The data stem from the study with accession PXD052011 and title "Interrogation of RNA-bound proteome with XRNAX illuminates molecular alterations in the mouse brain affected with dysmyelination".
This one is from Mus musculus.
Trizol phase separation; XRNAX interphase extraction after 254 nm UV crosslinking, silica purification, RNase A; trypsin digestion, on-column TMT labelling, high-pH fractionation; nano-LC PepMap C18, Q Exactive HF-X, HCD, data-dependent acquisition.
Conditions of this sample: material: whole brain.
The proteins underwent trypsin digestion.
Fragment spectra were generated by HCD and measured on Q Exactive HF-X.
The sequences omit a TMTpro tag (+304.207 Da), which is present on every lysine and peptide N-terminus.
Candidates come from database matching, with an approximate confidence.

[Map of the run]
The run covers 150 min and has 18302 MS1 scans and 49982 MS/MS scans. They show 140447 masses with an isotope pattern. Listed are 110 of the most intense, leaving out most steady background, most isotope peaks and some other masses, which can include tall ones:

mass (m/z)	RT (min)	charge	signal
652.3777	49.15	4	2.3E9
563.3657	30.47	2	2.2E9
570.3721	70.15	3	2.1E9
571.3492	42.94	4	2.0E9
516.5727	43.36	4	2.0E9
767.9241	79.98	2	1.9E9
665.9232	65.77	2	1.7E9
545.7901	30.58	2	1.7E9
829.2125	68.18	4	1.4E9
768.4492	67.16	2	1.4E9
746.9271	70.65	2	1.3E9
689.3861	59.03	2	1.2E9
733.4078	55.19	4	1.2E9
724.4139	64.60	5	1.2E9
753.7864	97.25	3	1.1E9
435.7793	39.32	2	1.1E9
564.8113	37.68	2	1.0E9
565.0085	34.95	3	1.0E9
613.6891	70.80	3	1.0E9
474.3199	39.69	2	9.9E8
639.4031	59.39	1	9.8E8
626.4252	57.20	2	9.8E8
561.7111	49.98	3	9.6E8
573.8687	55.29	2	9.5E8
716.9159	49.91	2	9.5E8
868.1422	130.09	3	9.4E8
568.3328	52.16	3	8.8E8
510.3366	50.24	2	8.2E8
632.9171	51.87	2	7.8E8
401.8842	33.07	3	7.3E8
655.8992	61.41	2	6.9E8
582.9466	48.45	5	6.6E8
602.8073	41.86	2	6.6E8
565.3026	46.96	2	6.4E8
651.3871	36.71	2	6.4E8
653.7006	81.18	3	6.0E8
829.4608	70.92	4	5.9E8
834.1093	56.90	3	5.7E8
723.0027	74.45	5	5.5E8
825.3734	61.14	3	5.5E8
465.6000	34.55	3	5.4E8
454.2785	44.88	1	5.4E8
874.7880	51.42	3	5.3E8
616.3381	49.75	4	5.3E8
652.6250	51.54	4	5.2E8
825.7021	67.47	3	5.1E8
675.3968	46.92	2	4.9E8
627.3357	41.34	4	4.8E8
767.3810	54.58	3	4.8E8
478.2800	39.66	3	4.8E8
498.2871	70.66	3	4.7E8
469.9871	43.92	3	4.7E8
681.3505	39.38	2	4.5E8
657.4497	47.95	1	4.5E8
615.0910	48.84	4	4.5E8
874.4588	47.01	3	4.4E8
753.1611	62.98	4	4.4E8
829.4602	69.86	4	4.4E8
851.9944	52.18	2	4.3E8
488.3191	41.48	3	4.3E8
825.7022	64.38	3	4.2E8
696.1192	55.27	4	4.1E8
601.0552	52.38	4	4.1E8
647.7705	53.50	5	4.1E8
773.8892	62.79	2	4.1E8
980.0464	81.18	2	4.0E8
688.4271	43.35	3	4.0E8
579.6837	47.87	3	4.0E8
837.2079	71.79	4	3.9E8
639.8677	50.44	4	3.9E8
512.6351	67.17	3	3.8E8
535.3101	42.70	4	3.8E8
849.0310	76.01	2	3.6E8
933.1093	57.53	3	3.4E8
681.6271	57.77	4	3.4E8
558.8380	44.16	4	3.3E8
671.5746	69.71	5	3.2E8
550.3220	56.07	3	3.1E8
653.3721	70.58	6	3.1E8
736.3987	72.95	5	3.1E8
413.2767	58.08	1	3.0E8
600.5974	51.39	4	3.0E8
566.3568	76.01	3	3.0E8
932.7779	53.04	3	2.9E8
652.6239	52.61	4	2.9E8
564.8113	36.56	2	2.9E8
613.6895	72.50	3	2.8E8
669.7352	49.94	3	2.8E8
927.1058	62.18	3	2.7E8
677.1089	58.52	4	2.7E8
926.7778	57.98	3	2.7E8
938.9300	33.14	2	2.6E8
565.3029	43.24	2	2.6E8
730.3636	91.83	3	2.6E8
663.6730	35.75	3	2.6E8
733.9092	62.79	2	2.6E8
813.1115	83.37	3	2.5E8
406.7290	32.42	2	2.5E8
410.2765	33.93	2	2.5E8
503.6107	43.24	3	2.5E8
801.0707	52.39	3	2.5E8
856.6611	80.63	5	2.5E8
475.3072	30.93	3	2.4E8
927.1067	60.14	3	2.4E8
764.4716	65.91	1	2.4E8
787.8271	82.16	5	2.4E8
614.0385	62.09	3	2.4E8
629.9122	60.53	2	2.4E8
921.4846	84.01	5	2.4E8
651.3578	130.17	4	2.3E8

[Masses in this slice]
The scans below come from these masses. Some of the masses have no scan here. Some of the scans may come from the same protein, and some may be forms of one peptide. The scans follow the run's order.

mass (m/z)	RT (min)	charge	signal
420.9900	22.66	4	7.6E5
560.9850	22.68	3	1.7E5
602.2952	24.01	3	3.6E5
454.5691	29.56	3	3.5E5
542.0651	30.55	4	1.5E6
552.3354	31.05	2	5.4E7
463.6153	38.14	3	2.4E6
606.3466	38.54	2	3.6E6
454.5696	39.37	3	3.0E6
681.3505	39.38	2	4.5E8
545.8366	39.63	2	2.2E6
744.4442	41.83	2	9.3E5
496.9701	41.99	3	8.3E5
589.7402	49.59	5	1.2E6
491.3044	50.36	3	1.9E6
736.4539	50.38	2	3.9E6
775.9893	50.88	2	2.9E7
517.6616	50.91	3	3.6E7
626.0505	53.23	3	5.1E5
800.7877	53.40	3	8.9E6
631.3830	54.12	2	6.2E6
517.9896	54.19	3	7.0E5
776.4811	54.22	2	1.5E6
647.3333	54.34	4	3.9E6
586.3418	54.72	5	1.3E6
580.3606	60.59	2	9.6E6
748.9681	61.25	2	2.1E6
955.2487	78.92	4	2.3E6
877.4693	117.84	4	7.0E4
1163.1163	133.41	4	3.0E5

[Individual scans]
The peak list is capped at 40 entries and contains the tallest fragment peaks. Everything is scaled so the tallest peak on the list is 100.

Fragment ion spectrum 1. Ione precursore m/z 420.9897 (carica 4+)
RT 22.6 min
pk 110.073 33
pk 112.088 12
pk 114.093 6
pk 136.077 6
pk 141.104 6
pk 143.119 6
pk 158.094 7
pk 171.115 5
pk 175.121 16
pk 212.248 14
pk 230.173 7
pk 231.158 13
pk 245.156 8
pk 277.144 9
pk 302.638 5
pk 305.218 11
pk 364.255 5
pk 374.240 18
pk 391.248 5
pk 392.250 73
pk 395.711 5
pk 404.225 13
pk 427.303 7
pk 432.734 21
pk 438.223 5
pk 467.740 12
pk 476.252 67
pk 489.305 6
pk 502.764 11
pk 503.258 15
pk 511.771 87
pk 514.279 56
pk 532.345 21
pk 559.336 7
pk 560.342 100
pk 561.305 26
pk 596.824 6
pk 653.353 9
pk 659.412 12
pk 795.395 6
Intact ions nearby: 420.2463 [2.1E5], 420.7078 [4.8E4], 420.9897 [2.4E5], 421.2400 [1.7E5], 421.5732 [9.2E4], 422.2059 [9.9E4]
Fragment ions:
- b3, 560.342
- y11(2+), 511.771
- b1, 392.250
- y10(2+), 476.252
- y6, 514.279
- imm. H, 110.073
- y12(2+), 561.305
- a3, 532.345
- y9(2+), 432.734
- y1, 175.121
- y11-17(2+), 503.258
- y8(2+), 404.225
- imm. R-17, 112.088
- y10-17(2+), 467.740
- b4, 659.412
- intact tag, 305.218
- y11-18(2+), 502.764
- y7-17, 653.353
- y1-17, 158.094
- internal AV-28, 143.119
- y13(2+), 596.824
- b2, 489.305
- internal AV, 171.115
- a1, 364.255
- y8-17(2+), 395.711
- internal SGHR, 438.223
Candidate: SPAVASGHRPGAGGR
Conf.: secure, 99%
From: Intracellular hyaluronan-binding protein 4 (Habp4, Q9JKS5)

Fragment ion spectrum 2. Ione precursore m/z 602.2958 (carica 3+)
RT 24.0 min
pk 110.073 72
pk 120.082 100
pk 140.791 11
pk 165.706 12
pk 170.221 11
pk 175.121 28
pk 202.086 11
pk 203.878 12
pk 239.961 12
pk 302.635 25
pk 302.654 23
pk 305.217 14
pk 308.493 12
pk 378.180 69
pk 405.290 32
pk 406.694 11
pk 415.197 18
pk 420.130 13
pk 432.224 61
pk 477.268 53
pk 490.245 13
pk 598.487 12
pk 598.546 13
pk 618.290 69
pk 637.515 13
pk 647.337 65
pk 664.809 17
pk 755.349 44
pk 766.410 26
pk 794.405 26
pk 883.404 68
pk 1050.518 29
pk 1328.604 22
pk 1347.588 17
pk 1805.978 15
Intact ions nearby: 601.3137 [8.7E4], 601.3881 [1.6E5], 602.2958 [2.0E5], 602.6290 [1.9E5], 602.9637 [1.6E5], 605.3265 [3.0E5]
Fragment ions:
- imm. F, 120.082
- imm. H, 110.073
- y7(2+), 378.180
- y6, 618.290
- y9, 883.404
- b4, 647.337
- y4, 432.224
- b2, 477.268
- y7, 755.349
- b8, 1050.518
- y1, 175.121
- b5, 794.405
- a5, 766.410
- y13, 1328.604
- y4-17, 415.197
- y13(2+), 664.809
- intact tag, 305.217
Candidate: GDP(ox)GFQGAHGEP(ox)GSR
Conf.: favoured, 75%
Close rivals: other [outside chance, 25%]
From: Collagen alpha-2(IV) chain (Col4a2, P08122), if the peptide is right

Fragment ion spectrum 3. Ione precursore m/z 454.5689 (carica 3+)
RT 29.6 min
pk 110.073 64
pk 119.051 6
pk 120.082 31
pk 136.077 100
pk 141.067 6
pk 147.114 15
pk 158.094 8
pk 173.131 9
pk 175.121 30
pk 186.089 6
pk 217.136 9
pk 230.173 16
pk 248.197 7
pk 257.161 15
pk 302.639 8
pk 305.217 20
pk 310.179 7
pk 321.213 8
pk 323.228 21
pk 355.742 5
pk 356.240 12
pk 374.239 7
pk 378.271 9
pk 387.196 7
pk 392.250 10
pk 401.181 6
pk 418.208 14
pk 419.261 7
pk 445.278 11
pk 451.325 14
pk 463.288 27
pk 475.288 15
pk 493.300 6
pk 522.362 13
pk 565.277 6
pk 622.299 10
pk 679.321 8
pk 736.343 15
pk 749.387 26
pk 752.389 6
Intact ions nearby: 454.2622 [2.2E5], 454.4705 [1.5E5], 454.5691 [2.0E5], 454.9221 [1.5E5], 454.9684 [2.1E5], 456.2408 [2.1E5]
Fragment ions:
- imm. Y, 136.077
- imm. F, 120.082
- y1, 175.121
- b2, 463.288
- intact tag, 305.217
- y7, 736.343
- y3, 418.208
- b2-18, 445.278
- y5, 622.299
- a1, 378.271
- y1-17, 158.094
- y6, 679.321
- y3-17, 401.181
- y4, 565.277
Candidate: TGYGGGFNER
Conf.: secure, 99%
From: Zinc finger Ran-binding domain-containing protein 2 (Zranb2, Q9R020)

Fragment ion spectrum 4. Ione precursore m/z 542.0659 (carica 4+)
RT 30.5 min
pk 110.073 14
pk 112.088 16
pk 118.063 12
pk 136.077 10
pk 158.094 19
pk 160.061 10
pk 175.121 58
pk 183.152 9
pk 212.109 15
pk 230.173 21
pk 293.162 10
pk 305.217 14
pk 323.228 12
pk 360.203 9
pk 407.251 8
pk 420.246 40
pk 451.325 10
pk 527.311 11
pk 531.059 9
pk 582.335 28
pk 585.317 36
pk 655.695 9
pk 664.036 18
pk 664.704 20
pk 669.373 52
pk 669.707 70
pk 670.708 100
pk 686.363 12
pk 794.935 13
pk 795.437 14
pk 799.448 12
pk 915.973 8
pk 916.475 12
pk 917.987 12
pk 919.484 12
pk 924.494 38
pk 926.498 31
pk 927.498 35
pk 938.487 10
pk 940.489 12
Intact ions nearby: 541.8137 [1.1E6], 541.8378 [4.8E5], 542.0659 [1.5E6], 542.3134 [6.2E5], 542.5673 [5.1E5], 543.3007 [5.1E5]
Fragment ions:
- y1, 175.121
- b1, 420.246
- y5, 585.317
- y13(3+), 582.335
- y1-17, 158.094
- imm. R-17, 112.088
- intact tag, 305.217
- y7, 799.448
- y6, 686.363
- b9(3+), 527.311
- y5(2+), 293.162
- y3, 360.203
Candidate: DQDGGRKLTPQGQR isolated at M+1
Conf.: probable, 85%
Close rivals: other [outside chance, 15%]
From: Small ribosomal subunit protein eS19 (Rps19, Q9CZX8)

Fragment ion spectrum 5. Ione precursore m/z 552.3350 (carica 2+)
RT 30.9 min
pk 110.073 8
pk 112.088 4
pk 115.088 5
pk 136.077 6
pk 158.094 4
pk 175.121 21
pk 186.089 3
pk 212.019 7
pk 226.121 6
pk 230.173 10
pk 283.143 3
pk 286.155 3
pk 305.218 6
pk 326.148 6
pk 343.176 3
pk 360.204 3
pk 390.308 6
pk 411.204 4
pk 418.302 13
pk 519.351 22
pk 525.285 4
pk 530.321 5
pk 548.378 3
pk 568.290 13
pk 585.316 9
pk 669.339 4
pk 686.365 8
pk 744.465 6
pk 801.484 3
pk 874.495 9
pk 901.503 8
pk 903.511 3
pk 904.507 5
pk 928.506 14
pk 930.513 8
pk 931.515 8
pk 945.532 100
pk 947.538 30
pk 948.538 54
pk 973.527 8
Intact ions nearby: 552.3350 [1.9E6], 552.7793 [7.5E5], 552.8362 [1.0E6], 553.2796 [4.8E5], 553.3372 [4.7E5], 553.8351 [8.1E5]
Fragment ions:
- b2, 519.351
- y1, 175.121
- b1, 418.302
- y5-17, 568.290
- y5, 585.316
- y6, 686.365
- a1, 390.308
- b4, 744.465
- intact tag, 305.218
- internal PQGQ, 411.204
- y6-17, 669.339
- imm. R-17, 112.088
- y1-17, 158.094
- internal PQG, 283.143
- y3-17, 343.176
- b5, 801.484
- y3, 360.204
- y2-17, 286.155
Candidate: LTPQGQR
Conf.: secure, 98%
From: Small ribosomal subunit protein eS19 (Rps19, Q9CZX8)

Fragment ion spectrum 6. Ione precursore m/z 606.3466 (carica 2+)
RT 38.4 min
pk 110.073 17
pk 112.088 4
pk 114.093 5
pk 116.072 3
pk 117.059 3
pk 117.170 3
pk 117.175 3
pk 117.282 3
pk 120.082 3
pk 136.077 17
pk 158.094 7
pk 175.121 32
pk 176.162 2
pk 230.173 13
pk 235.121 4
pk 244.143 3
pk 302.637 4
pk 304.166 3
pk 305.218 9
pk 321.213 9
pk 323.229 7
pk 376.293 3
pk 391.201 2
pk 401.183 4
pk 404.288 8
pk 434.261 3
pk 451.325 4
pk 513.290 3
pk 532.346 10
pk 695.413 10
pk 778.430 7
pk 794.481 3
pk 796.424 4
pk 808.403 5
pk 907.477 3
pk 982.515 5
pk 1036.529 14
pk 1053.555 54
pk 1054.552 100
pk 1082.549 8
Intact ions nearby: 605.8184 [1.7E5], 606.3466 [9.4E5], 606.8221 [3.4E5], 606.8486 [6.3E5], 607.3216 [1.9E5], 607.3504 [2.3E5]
Fragment ions:
- y1, 175.121
- imm. Y, 136.077
- y1-17, 158.094
- y6, 778.430
- b4, 796.424
- imm. R-17, 112.088
- b1, 434.261
Candidate: EYQALQR
Conf.: probable, 85%
Close rivals: other [outside chance, 15%]
From: Janus kinase and microtubule-interacting protein 1 (Jakmip1, Q8BVL9) (or a close relative)

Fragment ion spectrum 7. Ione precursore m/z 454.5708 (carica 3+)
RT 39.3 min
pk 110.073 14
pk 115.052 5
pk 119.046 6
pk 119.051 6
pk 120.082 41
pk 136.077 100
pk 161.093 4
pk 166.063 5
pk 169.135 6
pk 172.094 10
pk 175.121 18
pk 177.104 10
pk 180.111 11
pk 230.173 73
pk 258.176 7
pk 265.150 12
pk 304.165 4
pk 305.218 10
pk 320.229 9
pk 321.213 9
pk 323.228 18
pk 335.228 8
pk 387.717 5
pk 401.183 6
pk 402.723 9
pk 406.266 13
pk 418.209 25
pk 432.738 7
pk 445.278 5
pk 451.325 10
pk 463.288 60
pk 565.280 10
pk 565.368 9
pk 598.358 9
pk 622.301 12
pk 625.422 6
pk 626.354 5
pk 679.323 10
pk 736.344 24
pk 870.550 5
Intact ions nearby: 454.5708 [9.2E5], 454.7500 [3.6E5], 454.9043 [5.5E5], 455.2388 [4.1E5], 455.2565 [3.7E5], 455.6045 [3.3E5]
The same precursor as scan 3, but 10 min later. Recurring here: that scan's b2, y1, y3, y4, y5, y6 and y7.
Fragment ions:
- imm. Y, 136.077
- b2, 463.288
- imm. F, 120.082
- y3, 418.209
- y7, 736.344
- y1, 175.121
- b1, 406.266
- y5, 622.301
- intact tag, 305.218
- y6, 679.323
- y4, 565.280
- a3, 598.358
- y3-17, 401.183
- b2-18, 445.278
- b3, 626.354
- internal GG, 115.052
- y2, 304.165
Candidate: TGYGGGFNER
Conf.: secure, 99%
From: Zinc finger Ran-binding domain-containing protein 2 (Zranb2, Q9R020)

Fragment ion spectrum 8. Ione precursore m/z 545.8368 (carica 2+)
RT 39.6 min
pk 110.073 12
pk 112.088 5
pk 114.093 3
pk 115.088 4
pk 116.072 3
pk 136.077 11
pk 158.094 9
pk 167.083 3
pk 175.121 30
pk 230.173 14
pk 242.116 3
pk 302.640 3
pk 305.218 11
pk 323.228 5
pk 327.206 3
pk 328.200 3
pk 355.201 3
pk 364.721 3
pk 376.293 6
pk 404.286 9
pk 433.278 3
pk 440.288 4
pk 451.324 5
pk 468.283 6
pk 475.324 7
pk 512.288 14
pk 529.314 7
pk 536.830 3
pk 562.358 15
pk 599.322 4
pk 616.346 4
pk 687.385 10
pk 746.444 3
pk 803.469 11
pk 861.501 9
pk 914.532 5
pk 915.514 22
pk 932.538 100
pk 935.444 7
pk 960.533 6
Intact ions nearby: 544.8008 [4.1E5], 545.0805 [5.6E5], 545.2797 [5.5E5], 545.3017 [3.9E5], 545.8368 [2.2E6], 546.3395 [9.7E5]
Fragment ions:
- y1, 175.121
- b3, 562.358
- y5-17, 512.288
- b6, 803.469
- intact tag, 305.218
- y7, 687.385
- b1, 404.286
- y1-17, 158.094
- b2, 475.324
- y5, 529.314
- a1, 376.293
- imm. R-17, 112.088
- y6, 616.346
- y6-17, 599.322
- b5, 746.444
- y3-17, 328.200
- internal PSG, 242.116
- p-18(2+), 536.830
- internal PSGL, 355.201
Candidate: VASPSGLR
Conf.: secure, 99%
From: ATP-sensitive inward rectifier potassium channel 10 (Kcnj10, Q9JM63)

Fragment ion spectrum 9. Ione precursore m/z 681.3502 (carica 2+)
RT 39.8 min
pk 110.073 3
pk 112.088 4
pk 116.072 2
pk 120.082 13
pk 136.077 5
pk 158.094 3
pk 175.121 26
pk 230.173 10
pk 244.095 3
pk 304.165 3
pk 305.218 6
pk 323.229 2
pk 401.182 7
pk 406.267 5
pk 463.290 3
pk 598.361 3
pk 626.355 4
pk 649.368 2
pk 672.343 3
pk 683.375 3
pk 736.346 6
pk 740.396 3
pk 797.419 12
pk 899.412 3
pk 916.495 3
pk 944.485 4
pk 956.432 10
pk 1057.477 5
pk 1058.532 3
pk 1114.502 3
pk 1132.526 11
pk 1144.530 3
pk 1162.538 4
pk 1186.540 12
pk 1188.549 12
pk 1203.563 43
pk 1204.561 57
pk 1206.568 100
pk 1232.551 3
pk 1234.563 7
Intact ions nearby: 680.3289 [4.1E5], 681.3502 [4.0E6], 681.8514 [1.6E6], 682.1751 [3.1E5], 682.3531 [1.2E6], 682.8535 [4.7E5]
Same neutral mass as scan 3, at another charge, but 10 min later. Recurring here: scan 3's b2, y1 and y7.
Fragment ions:
- y1, 175.121
- imm. F, 120.082
- b6, 797.419
- y9, 956.432
- y3-17, 401.182
- y7, 736.346
- intact tag, 305.218
- imm. Y, 136.077
- b1, 406.267
- b3, 626.355
- b7, 944.485
- imm. R-17, 112.088
- y8, 899.412
- y1-17, 158.094
- a7, 916.495
- a3, 598.361
- b4, 683.375
- b2, 463.290
- p-18(2+), 672.343
- b8, 1058.532
- y2, 304.165
- b5, 740.396
Candidate: TGYGGGFNER
Conf.: secure, 99%
From: Zinc finger Ran-binding domain-containing protein 2 (Zranb2, Q9R020)

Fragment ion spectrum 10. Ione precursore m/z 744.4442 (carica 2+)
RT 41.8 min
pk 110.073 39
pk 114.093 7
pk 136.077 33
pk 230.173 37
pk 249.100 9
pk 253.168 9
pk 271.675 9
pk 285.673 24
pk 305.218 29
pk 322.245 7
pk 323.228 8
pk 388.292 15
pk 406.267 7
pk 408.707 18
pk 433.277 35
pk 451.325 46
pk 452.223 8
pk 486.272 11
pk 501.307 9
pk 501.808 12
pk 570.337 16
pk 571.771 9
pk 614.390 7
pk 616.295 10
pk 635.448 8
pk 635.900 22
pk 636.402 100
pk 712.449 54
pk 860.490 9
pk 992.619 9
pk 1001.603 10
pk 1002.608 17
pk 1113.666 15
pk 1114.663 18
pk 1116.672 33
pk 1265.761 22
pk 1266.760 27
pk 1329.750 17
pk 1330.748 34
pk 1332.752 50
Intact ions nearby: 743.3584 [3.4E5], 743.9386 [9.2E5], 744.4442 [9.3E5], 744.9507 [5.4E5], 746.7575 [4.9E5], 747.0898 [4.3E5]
Fragment ions:
- y1, 451.325
- y3, 635.448
- b1, 406.267
Candidate: TM(ox)AQTAIK
Conf.: uncertain, 40%
Close rivals: QHRSSHK [outside chance, 5%]; other [uncertain, 55%]
From: CUGBP Elav-like family member 1 (Celf1, P28659), if the peptide is right

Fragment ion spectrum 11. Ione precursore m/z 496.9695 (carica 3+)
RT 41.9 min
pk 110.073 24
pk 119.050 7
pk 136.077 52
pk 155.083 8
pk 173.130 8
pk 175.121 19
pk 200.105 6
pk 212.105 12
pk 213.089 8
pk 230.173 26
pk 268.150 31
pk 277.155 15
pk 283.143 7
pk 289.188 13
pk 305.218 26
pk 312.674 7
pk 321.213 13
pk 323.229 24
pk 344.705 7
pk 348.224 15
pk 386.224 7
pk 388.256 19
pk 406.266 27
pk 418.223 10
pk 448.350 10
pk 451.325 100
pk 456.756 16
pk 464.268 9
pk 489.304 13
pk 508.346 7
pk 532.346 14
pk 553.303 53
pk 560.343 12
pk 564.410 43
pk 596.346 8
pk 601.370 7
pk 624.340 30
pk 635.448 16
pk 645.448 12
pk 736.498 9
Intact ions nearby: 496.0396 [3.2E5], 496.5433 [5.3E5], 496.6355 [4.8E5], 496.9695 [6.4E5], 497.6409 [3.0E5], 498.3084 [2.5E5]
Fragment ions:
- y1, 451.325
- b2, 553.303
- y2, 564.410
- b3, 624.340
- b1, 406.266
- intact tag, 305.218
- y3, 635.448
- b2-64, 489.304
- b3-64, 560.343
- y4, 736.498
- a3, 596.346
Candidate: TM(ox)AQTAIK isolated at M+1
Conf.: secure, 99%
From: CUGBP Elav-like family member 1 (Celf1, P28659)

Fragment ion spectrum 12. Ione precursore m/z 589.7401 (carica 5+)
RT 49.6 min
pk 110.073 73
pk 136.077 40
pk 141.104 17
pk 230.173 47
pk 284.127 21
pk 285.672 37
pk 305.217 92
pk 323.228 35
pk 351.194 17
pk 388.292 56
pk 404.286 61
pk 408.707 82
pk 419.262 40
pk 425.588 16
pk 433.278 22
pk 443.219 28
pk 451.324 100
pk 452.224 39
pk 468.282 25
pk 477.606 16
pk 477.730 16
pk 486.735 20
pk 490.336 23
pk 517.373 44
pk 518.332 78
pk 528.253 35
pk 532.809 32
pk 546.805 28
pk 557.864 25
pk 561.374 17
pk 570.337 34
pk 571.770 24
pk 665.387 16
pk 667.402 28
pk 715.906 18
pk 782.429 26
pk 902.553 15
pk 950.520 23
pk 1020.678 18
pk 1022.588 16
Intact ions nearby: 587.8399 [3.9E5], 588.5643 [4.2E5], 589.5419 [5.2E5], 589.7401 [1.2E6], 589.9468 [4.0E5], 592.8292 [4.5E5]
Fragment ions:
- y1, 451.324
- intact tag, 305.217
- imm. H, 110.073
- b1, 404.286
- b2, 517.373
- y3, 667.402
- b7(2+), 546.805
- y4, 782.429
- y6, 950.520
- internal PAD, 284.127
- b10(2+), 715.906
- b12(3+), 665.387
- b10(3+), 477.606
- internal PIQMK, 902.553
Candidate: VLPGM(ox)HHPIQMKPADSEK isolated at M+1
Conf.: favoured, 65%
Close rivals: VLP(ox)GMHHPIQMKPADSEK isolated at M+1 [outside chance, 25%]
From: CUGBP Elav-like family member 1 (Celf1, P28659)

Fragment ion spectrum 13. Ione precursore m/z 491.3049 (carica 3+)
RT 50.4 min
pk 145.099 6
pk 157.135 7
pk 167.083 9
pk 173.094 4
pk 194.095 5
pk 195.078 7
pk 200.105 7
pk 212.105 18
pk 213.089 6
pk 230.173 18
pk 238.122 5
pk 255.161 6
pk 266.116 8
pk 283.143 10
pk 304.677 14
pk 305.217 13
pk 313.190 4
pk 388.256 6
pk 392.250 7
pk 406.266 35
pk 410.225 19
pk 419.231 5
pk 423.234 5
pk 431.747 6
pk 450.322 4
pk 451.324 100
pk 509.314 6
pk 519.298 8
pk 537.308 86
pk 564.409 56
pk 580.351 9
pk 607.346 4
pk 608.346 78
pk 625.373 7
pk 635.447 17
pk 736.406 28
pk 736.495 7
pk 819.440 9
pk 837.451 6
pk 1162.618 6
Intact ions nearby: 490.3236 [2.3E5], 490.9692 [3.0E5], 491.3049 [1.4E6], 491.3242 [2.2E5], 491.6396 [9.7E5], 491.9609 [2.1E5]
Fragment ions:
- y1, 451.324
- b2, 537.308
- b3, 608.346
- y2, 564.409
- b1, 406.266
- b4, 736.406
- y3, 635.447
- intact tag, 305.217
- a3, 580.351
- b5-18, 819.440
- b2-18, 519.298
- y4, 736.495
- internal AQ, 200.105
- internal TA-28, 145.099
- b5, 837.451
- a2, 509.314
- internal TA, 173.094
Candidate: TMAQTAIK
Conf.: secure, 99%
From: CUGBP Elav-like family member 1 (Celf1, P28659)

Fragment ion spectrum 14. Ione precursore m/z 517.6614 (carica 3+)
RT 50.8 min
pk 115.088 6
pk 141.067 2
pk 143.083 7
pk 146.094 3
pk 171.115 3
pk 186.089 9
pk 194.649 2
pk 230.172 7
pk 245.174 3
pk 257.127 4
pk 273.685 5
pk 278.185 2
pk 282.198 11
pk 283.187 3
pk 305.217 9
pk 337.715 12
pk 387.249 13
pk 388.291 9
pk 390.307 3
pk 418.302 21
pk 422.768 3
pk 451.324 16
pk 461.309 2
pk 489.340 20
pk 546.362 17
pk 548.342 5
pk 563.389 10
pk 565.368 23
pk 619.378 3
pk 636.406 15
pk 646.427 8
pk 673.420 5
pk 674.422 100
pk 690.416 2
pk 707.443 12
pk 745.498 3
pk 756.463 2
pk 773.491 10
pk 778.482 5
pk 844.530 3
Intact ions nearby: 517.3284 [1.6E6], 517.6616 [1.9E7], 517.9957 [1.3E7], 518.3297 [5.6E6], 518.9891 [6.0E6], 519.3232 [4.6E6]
Fragment ions:
- b4, 674.422
- y2, 565.368
- b1, 418.302
- b2, 489.340
- b3, 546.362
- y1, 451.324
- y3, 636.406
- y4, 707.443
- b5, 773.491
- internal GQ, 186.089
- intact tag, 305.217
- a4, 646.427
- internal AA, 143.083
- internal AA-28, 115.088
- y5, 778.482
- y2-17, 548.342
- internal AGQ, 257.127
- b6, 844.530
- a1, 390.307
- internal VA, 171.115
- y3-17, 619.378
- a5, 745.498
- y2(2+), 283.187
- b5-17, 756.463
- y4-17, 690.416
Candidate: IAGQVAAANK
Conf.: secure, 99%
From: Small ribosomal subunit protein eS19 (Rps19, Q9CZX8)

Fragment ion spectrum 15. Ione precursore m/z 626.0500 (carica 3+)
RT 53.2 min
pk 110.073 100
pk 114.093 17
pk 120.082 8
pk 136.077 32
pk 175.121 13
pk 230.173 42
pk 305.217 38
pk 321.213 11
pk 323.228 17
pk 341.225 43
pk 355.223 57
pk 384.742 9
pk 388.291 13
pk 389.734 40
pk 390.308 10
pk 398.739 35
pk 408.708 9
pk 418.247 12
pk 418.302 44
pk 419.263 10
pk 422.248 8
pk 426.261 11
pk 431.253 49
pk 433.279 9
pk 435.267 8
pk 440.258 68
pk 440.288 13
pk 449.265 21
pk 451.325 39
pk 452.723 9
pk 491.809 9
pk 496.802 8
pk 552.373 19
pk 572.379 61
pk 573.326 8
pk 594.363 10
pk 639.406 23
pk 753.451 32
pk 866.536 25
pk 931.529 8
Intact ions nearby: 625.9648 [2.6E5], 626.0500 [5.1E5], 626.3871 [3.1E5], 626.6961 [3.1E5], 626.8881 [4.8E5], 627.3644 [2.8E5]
Fragment ions:
- imm. H, 110.073
- b6-18(2+), 440.258
- b3, 572.379
- b4(2+), 355.223
- b1, 418.302
- b5-18(2+), 389.734
- y1, 451.325
- intact tag, 305.217
- b5(2+), 398.739
- y4, 753.451
- y5, 866.536
- y3, 639.406
- b6(2+), 449.265
- y2, 552.373
- a1, 390.308
- b7-18(2+), 496.802
Candidate: LPGHSTILNSTK
Conf.: secure, 99%
From: Muscarinic acetylcholine receptor M3 (Chrm3, Q9ERZ3)

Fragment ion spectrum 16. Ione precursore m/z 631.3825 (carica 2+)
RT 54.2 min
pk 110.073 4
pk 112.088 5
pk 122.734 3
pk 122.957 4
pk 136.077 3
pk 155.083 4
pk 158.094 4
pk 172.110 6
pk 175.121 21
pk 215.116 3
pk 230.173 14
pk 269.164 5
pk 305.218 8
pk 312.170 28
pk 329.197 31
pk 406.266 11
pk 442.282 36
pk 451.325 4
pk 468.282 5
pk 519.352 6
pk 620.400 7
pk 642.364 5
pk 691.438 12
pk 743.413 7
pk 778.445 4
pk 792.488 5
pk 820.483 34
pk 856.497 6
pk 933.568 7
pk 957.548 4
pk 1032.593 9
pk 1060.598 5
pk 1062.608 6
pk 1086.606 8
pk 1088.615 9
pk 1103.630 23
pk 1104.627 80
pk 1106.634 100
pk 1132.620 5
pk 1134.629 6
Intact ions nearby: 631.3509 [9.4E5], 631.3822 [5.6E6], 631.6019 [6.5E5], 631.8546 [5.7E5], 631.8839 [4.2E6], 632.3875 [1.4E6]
Fragment ions:
- y4, 442.282
- b5, 820.483
- y3, 329.197
- y3-17, 312.170
- y1, 175.121
- b4, 691.438
- b1, 406.266
- intact tag, 305.218
- y7, 743.413
- b6, 933.568
- b3, 620.400
- b2, 519.352
- y8, 856.497
- imm. R-17, 112.088
- a5, 792.488
- y6, 642.364
- y1-17, 158.094
- y2-17, 215.116
Candidate: TITAEIPGR
Conf.: secure, 99%
From: Protein ARK2N (Ark2n, Q8BH50)

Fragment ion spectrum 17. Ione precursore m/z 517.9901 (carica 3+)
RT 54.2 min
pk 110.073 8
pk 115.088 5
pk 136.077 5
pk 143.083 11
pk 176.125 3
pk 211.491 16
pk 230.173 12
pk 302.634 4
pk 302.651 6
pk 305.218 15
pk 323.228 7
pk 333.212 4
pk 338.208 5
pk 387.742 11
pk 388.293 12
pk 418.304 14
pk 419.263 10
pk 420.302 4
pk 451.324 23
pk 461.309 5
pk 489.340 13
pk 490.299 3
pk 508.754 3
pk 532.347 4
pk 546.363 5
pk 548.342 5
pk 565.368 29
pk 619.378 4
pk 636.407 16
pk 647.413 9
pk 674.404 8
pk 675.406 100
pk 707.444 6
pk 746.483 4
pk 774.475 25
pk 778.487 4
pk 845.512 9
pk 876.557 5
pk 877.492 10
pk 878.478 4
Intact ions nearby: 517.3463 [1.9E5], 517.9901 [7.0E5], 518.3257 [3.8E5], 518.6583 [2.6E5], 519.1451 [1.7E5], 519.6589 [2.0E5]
Relative to scan 14, the neutral mass is about 0.99 Da heavier. Shared peaks include that scan's b1, b2, b3, y1, y2, y3, y4 and y5. Moved by the same mass: scan 14's b4 to 675.406, b5 to 774.475, b6 to 845.512.
Fragment ions:
- b4, 675.406
- y2, 565.368
- b5, 774.475
- y1, 451.324
- y3, 636.407
- intact tag, 305.218
- b1, 418.304
- b2, 489.340
- internal AA, 143.083
- b6, 845.512
- a4, 647.413
- y4, 707.444
- b3, 546.363
- y2-17, 548.342
- internal AA-28, 115.088
- a5, 746.483
- y3-17, 619.378
- y5, 778.487
Candidate: IAGQ(deam)VAAANK
Conf.: secure, 99%
From: Small ribosomal subunit protein eS19 (Rps19, Q9CZX8)

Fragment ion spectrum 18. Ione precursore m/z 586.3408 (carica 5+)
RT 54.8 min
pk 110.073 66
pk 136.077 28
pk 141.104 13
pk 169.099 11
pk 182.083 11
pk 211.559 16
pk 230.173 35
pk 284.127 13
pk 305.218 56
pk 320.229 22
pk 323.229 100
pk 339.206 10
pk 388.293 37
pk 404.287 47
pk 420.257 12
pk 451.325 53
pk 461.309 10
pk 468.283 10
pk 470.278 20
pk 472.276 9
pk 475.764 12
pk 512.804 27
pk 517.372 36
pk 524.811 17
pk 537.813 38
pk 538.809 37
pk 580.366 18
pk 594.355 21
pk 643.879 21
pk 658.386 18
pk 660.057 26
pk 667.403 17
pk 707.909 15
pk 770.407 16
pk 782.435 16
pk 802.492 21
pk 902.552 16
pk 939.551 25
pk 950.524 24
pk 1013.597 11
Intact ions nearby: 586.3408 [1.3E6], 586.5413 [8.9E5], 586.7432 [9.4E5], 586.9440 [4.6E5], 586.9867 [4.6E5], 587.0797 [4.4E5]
Fragment ions:
- imm. H, 110.073
- intact tag, 305.218
- y1, 451.325
- b1, 404.287
- b7(2+), 538.809
- b2, 517.372
- b12(3+), 660.057
- b6, 939.551
- y6, 950.524
- b9(2+), 643.879
- b5, 802.492
- b6(2+), 470.278
- y2, 580.366
- y3, 667.403
- y4, 782.435
- internal PIQMK, 902.552
- b10(2+), 707.909
- internal PAD, 284.127
- internal PA-28, 141.104
- y6(2+), 475.764
- internal PA, 169.099
- internal PIQ, 339.206
- b10(3+), 472.276
Candidate: VLPGMHHPIQMKPADSEK
Conf.: secure, 99%
From: CUGBP Elav-like family member 1 (Celf1, P28659)

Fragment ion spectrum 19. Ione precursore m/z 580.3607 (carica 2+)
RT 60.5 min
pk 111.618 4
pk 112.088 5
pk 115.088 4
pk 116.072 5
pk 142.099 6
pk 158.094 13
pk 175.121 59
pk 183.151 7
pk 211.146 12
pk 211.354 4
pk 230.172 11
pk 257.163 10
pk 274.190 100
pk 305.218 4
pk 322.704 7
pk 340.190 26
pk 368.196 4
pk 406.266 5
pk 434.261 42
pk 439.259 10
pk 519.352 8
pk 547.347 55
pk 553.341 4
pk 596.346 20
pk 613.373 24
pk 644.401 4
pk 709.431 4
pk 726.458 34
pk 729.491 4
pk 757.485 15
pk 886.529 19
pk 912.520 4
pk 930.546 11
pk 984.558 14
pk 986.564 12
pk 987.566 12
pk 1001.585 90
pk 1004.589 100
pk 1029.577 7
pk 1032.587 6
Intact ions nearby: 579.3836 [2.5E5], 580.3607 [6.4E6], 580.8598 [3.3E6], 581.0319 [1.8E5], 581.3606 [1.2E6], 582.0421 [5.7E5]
Fragment ions:
- y2, 274.190
- y1, 175.121
- b2, 547.347
- b1, 434.261
- y6, 726.458
- internal PLE, 340.190
- y5, 613.373
- y5-17, 596.346
- b5, 886.529
- b4, 757.485
- y1-17, 158.094
- internal IP, 211.146
- y2-17, 257.163
- internal PLEV, 439.259
- a2, 519.352
- internal IP-28, 183.151
- imm. R-17, 112.088
- a1, 406.266
- intact tag, 305.218
- a4, 729.491
- b3, 644.401
- y6-17, 709.431
Candidate: EIPLEVR
Conf.: secure, 98%
From: Chondroitin sulfate proteoglycan 5 (Cspg5, Q71M36) (or a close relative)

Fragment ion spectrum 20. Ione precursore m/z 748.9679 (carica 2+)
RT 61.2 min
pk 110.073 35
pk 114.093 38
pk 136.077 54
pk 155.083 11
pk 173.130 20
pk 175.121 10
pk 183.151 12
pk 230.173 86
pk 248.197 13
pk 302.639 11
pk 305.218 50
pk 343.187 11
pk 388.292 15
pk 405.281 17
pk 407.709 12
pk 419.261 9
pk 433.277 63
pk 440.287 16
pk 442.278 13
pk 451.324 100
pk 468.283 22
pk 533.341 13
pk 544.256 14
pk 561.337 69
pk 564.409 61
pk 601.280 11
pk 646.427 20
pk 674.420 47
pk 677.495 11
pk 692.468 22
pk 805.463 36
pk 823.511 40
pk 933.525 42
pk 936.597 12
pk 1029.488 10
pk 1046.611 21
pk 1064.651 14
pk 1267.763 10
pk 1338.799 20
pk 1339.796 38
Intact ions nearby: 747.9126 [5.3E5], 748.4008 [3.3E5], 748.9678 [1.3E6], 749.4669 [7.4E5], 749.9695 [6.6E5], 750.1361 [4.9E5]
Fragment ions:
- y1, 451.324
- b2, 561.337
- b1, 433.277
- y2, 564.409
- intact tag, 305.218
- b3, 674.420
- b5, 933.525
- y4, 823.511
- b4, 805.463
- y3, 692.468
- b6, 1046.611
- a3, 646.427
- a1, 405.281
- y6, 1064.651
- a2, 533.341
- y5, 936.597
Candidate: QQIMQLK
Conf.: secure, 99%
From: Glypican-1 (Gpc1, Q9QZF2)

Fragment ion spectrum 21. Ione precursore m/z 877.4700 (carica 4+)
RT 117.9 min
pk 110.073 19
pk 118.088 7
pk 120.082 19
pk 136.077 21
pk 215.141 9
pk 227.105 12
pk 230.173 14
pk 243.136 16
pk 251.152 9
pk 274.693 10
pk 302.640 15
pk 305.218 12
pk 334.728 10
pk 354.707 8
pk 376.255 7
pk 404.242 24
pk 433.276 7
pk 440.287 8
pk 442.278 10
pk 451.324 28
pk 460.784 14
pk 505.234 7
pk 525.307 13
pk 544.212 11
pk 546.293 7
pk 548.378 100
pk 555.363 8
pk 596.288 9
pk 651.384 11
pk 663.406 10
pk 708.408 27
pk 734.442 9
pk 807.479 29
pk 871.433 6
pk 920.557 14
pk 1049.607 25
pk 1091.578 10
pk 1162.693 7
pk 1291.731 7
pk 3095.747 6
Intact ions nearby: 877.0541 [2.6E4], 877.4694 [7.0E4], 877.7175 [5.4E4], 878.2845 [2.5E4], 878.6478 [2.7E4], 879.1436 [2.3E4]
Fragment ions:
- y2, 548.378
- b5, 807.479
- y1, 451.324
- b4, 708.408
- b7, 1049.607
- imm. Y, 136.077
- imm. F, 120.082
- internal LE, 243.136
- b6, 920.557
- intact tag, 305.218
- internal PE, 227.105
- b3, 651.384
- internal PEMAD, 544.212
- y7, 1091.578
- y2(2+), 274.693
- y3, 663.406
- y4, 734.442
- internal LE-28, 215.141
- b9, 1291.731
- b1, 376.255
- y7(2+), 546.293
- b8, 1162.693
Candidate: AFQGVLELEGVEGQELFYTPEMADPK isolated at M+1
Conf.: secure, 98%
From: Agrin (Agrn, M0QWP1)

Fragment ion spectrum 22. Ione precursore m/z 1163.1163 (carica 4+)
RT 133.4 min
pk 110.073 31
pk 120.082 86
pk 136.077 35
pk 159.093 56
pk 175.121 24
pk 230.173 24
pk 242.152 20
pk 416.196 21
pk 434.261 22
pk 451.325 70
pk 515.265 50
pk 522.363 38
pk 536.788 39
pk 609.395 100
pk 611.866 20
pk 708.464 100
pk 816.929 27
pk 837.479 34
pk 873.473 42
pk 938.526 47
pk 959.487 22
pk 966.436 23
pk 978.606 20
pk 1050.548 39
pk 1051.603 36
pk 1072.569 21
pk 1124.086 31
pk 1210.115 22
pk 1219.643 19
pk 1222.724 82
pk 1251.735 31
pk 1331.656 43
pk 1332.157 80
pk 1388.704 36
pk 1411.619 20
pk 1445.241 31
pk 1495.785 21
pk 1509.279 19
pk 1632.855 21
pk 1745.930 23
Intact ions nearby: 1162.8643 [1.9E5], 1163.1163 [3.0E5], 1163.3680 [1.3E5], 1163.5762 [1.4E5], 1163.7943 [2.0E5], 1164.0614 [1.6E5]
Fragment ions:
- y4, 708.464
- y3, 609.395
- imm. F, 120.082
- y9, 1222.724
- b21(2+) isotope, 1332.157
- y1, 451.325
- internal PFGNV, 515.265
- b21(2+), 1331.656
- b13(2+), 873.473
- b16(2+), 1050.548
- y2, 522.363
- imm. Y, 136.077
- b17(2+), 1124.086
- imm. H, 110.073
- b12(2+), 816.929
- b13, 1745.930
- b19(2+), 1210.115
- b1, 434.261
- b7, 959.487
- b12, 1632.855
- b8, 1072.569
- internal PFGN, 416.196
- b11, 1495.785
- internal LQ, 242.152
- y7, 978.606
- y9(2+), 611.866
- b9, 1219.643
Candidate: EGPEGANLFIYHLPQEFGDQDLLQMFMPFGNVVSAK isolated at M+2
Conf.: favoured, 75%
Close rivals: EGPEGANLFIYHLPQEFGDQ(deam)DLLQMFMPFGNVVSAK isolated at M+1 [outside chance, 10%]; other [outside chance, 15%]
From: CUGBP Elav-like family member 1 (Celf1, P28659)

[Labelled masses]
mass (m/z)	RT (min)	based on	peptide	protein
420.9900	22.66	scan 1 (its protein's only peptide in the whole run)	SPAVASGHRPGAGGR	Habp4 (rests on one peptide)
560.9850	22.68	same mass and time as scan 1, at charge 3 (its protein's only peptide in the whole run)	SPAVASGHRPGAGGR	Habp4 (rests on one peptide)
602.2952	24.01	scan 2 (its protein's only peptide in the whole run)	GDP(ox)GFQGAHGEP(ox)GSR (uncertain)	Col4a2, if the peptide is right (rests on one peptide)
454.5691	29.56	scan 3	TGYGGGFNER	Zranb2
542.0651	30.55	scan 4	DQDGGRKLTPQGQR isolated at M+1	Rps19
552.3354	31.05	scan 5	LTPQGQR	Rps19
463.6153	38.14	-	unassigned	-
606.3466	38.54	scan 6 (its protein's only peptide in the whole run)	EYQALQR	Jakmip1 (or a close relative) (rests on one peptide)
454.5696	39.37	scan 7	TGYGGGFNER	Zranb2
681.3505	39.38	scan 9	TGYGGGFNER	Zranb2
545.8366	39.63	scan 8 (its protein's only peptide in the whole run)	VASPSGLR	Kcnj10 (rests on one peptide)
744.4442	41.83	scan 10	TM(ox)AQTAIK (only a guess)	Celf1, if the peptide is right
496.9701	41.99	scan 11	TM(ox)AQTAIK isolated at M+1	Celf1
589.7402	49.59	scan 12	VLPGM(ox)HHPIQMKPADSEK isolated at M+1 (site uncertain)	Celf1
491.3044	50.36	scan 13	TMAQTAIK	Celf1
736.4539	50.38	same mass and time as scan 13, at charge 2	TMAQTAIK	Celf1
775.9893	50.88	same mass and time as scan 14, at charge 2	IAGQVAAANK	Rps19
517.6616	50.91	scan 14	IAGQVAAANK	Rps19
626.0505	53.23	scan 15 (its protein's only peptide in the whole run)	LPGHSTILNSTK	Chrm3 (rests on one peptide)
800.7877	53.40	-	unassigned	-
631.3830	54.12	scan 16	TITAEIPGR	Ark2n
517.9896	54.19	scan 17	IAGQ(deam)VAAANK	Rps19
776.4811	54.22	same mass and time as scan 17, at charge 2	IAGQ(deam)VAAANK	Rps19
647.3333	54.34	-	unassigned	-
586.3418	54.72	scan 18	VLPGMHHPIQMKPADSEK	Celf1
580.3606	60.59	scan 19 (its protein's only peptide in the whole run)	EIPLEVR	Cspg5 (or a close relative) (rests on one peptide)
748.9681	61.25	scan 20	QQIMQLK	Gpc1
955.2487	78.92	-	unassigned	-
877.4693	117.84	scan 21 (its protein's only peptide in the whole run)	AFQGVLELEGVEGQELFYTPEMADPK isolated at M+1	Agrn (rests on one peptide)
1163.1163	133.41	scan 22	EGPEGANLFIYHLPQEFGDQDLLQMFMPFGNVVSAK isolated at M+2 (uncertain)	Celf1

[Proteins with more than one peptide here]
- Scans 4, 5, 14 and 17: 3 peptides of Small ribosomal subunit protein eS19 (Rps19, Q9CZX8). These scans cover residues 116-129 and 134-143 of its 145 residues.
- Scans 11, 12, 13, 18 and 22: 3 peptides of CUGBP Elav-like family member 1 (Celf1, P28659). These scans cover residues 84-101, 159-166 and 396-431 of its 486 residues. Scan 10 may belong here too.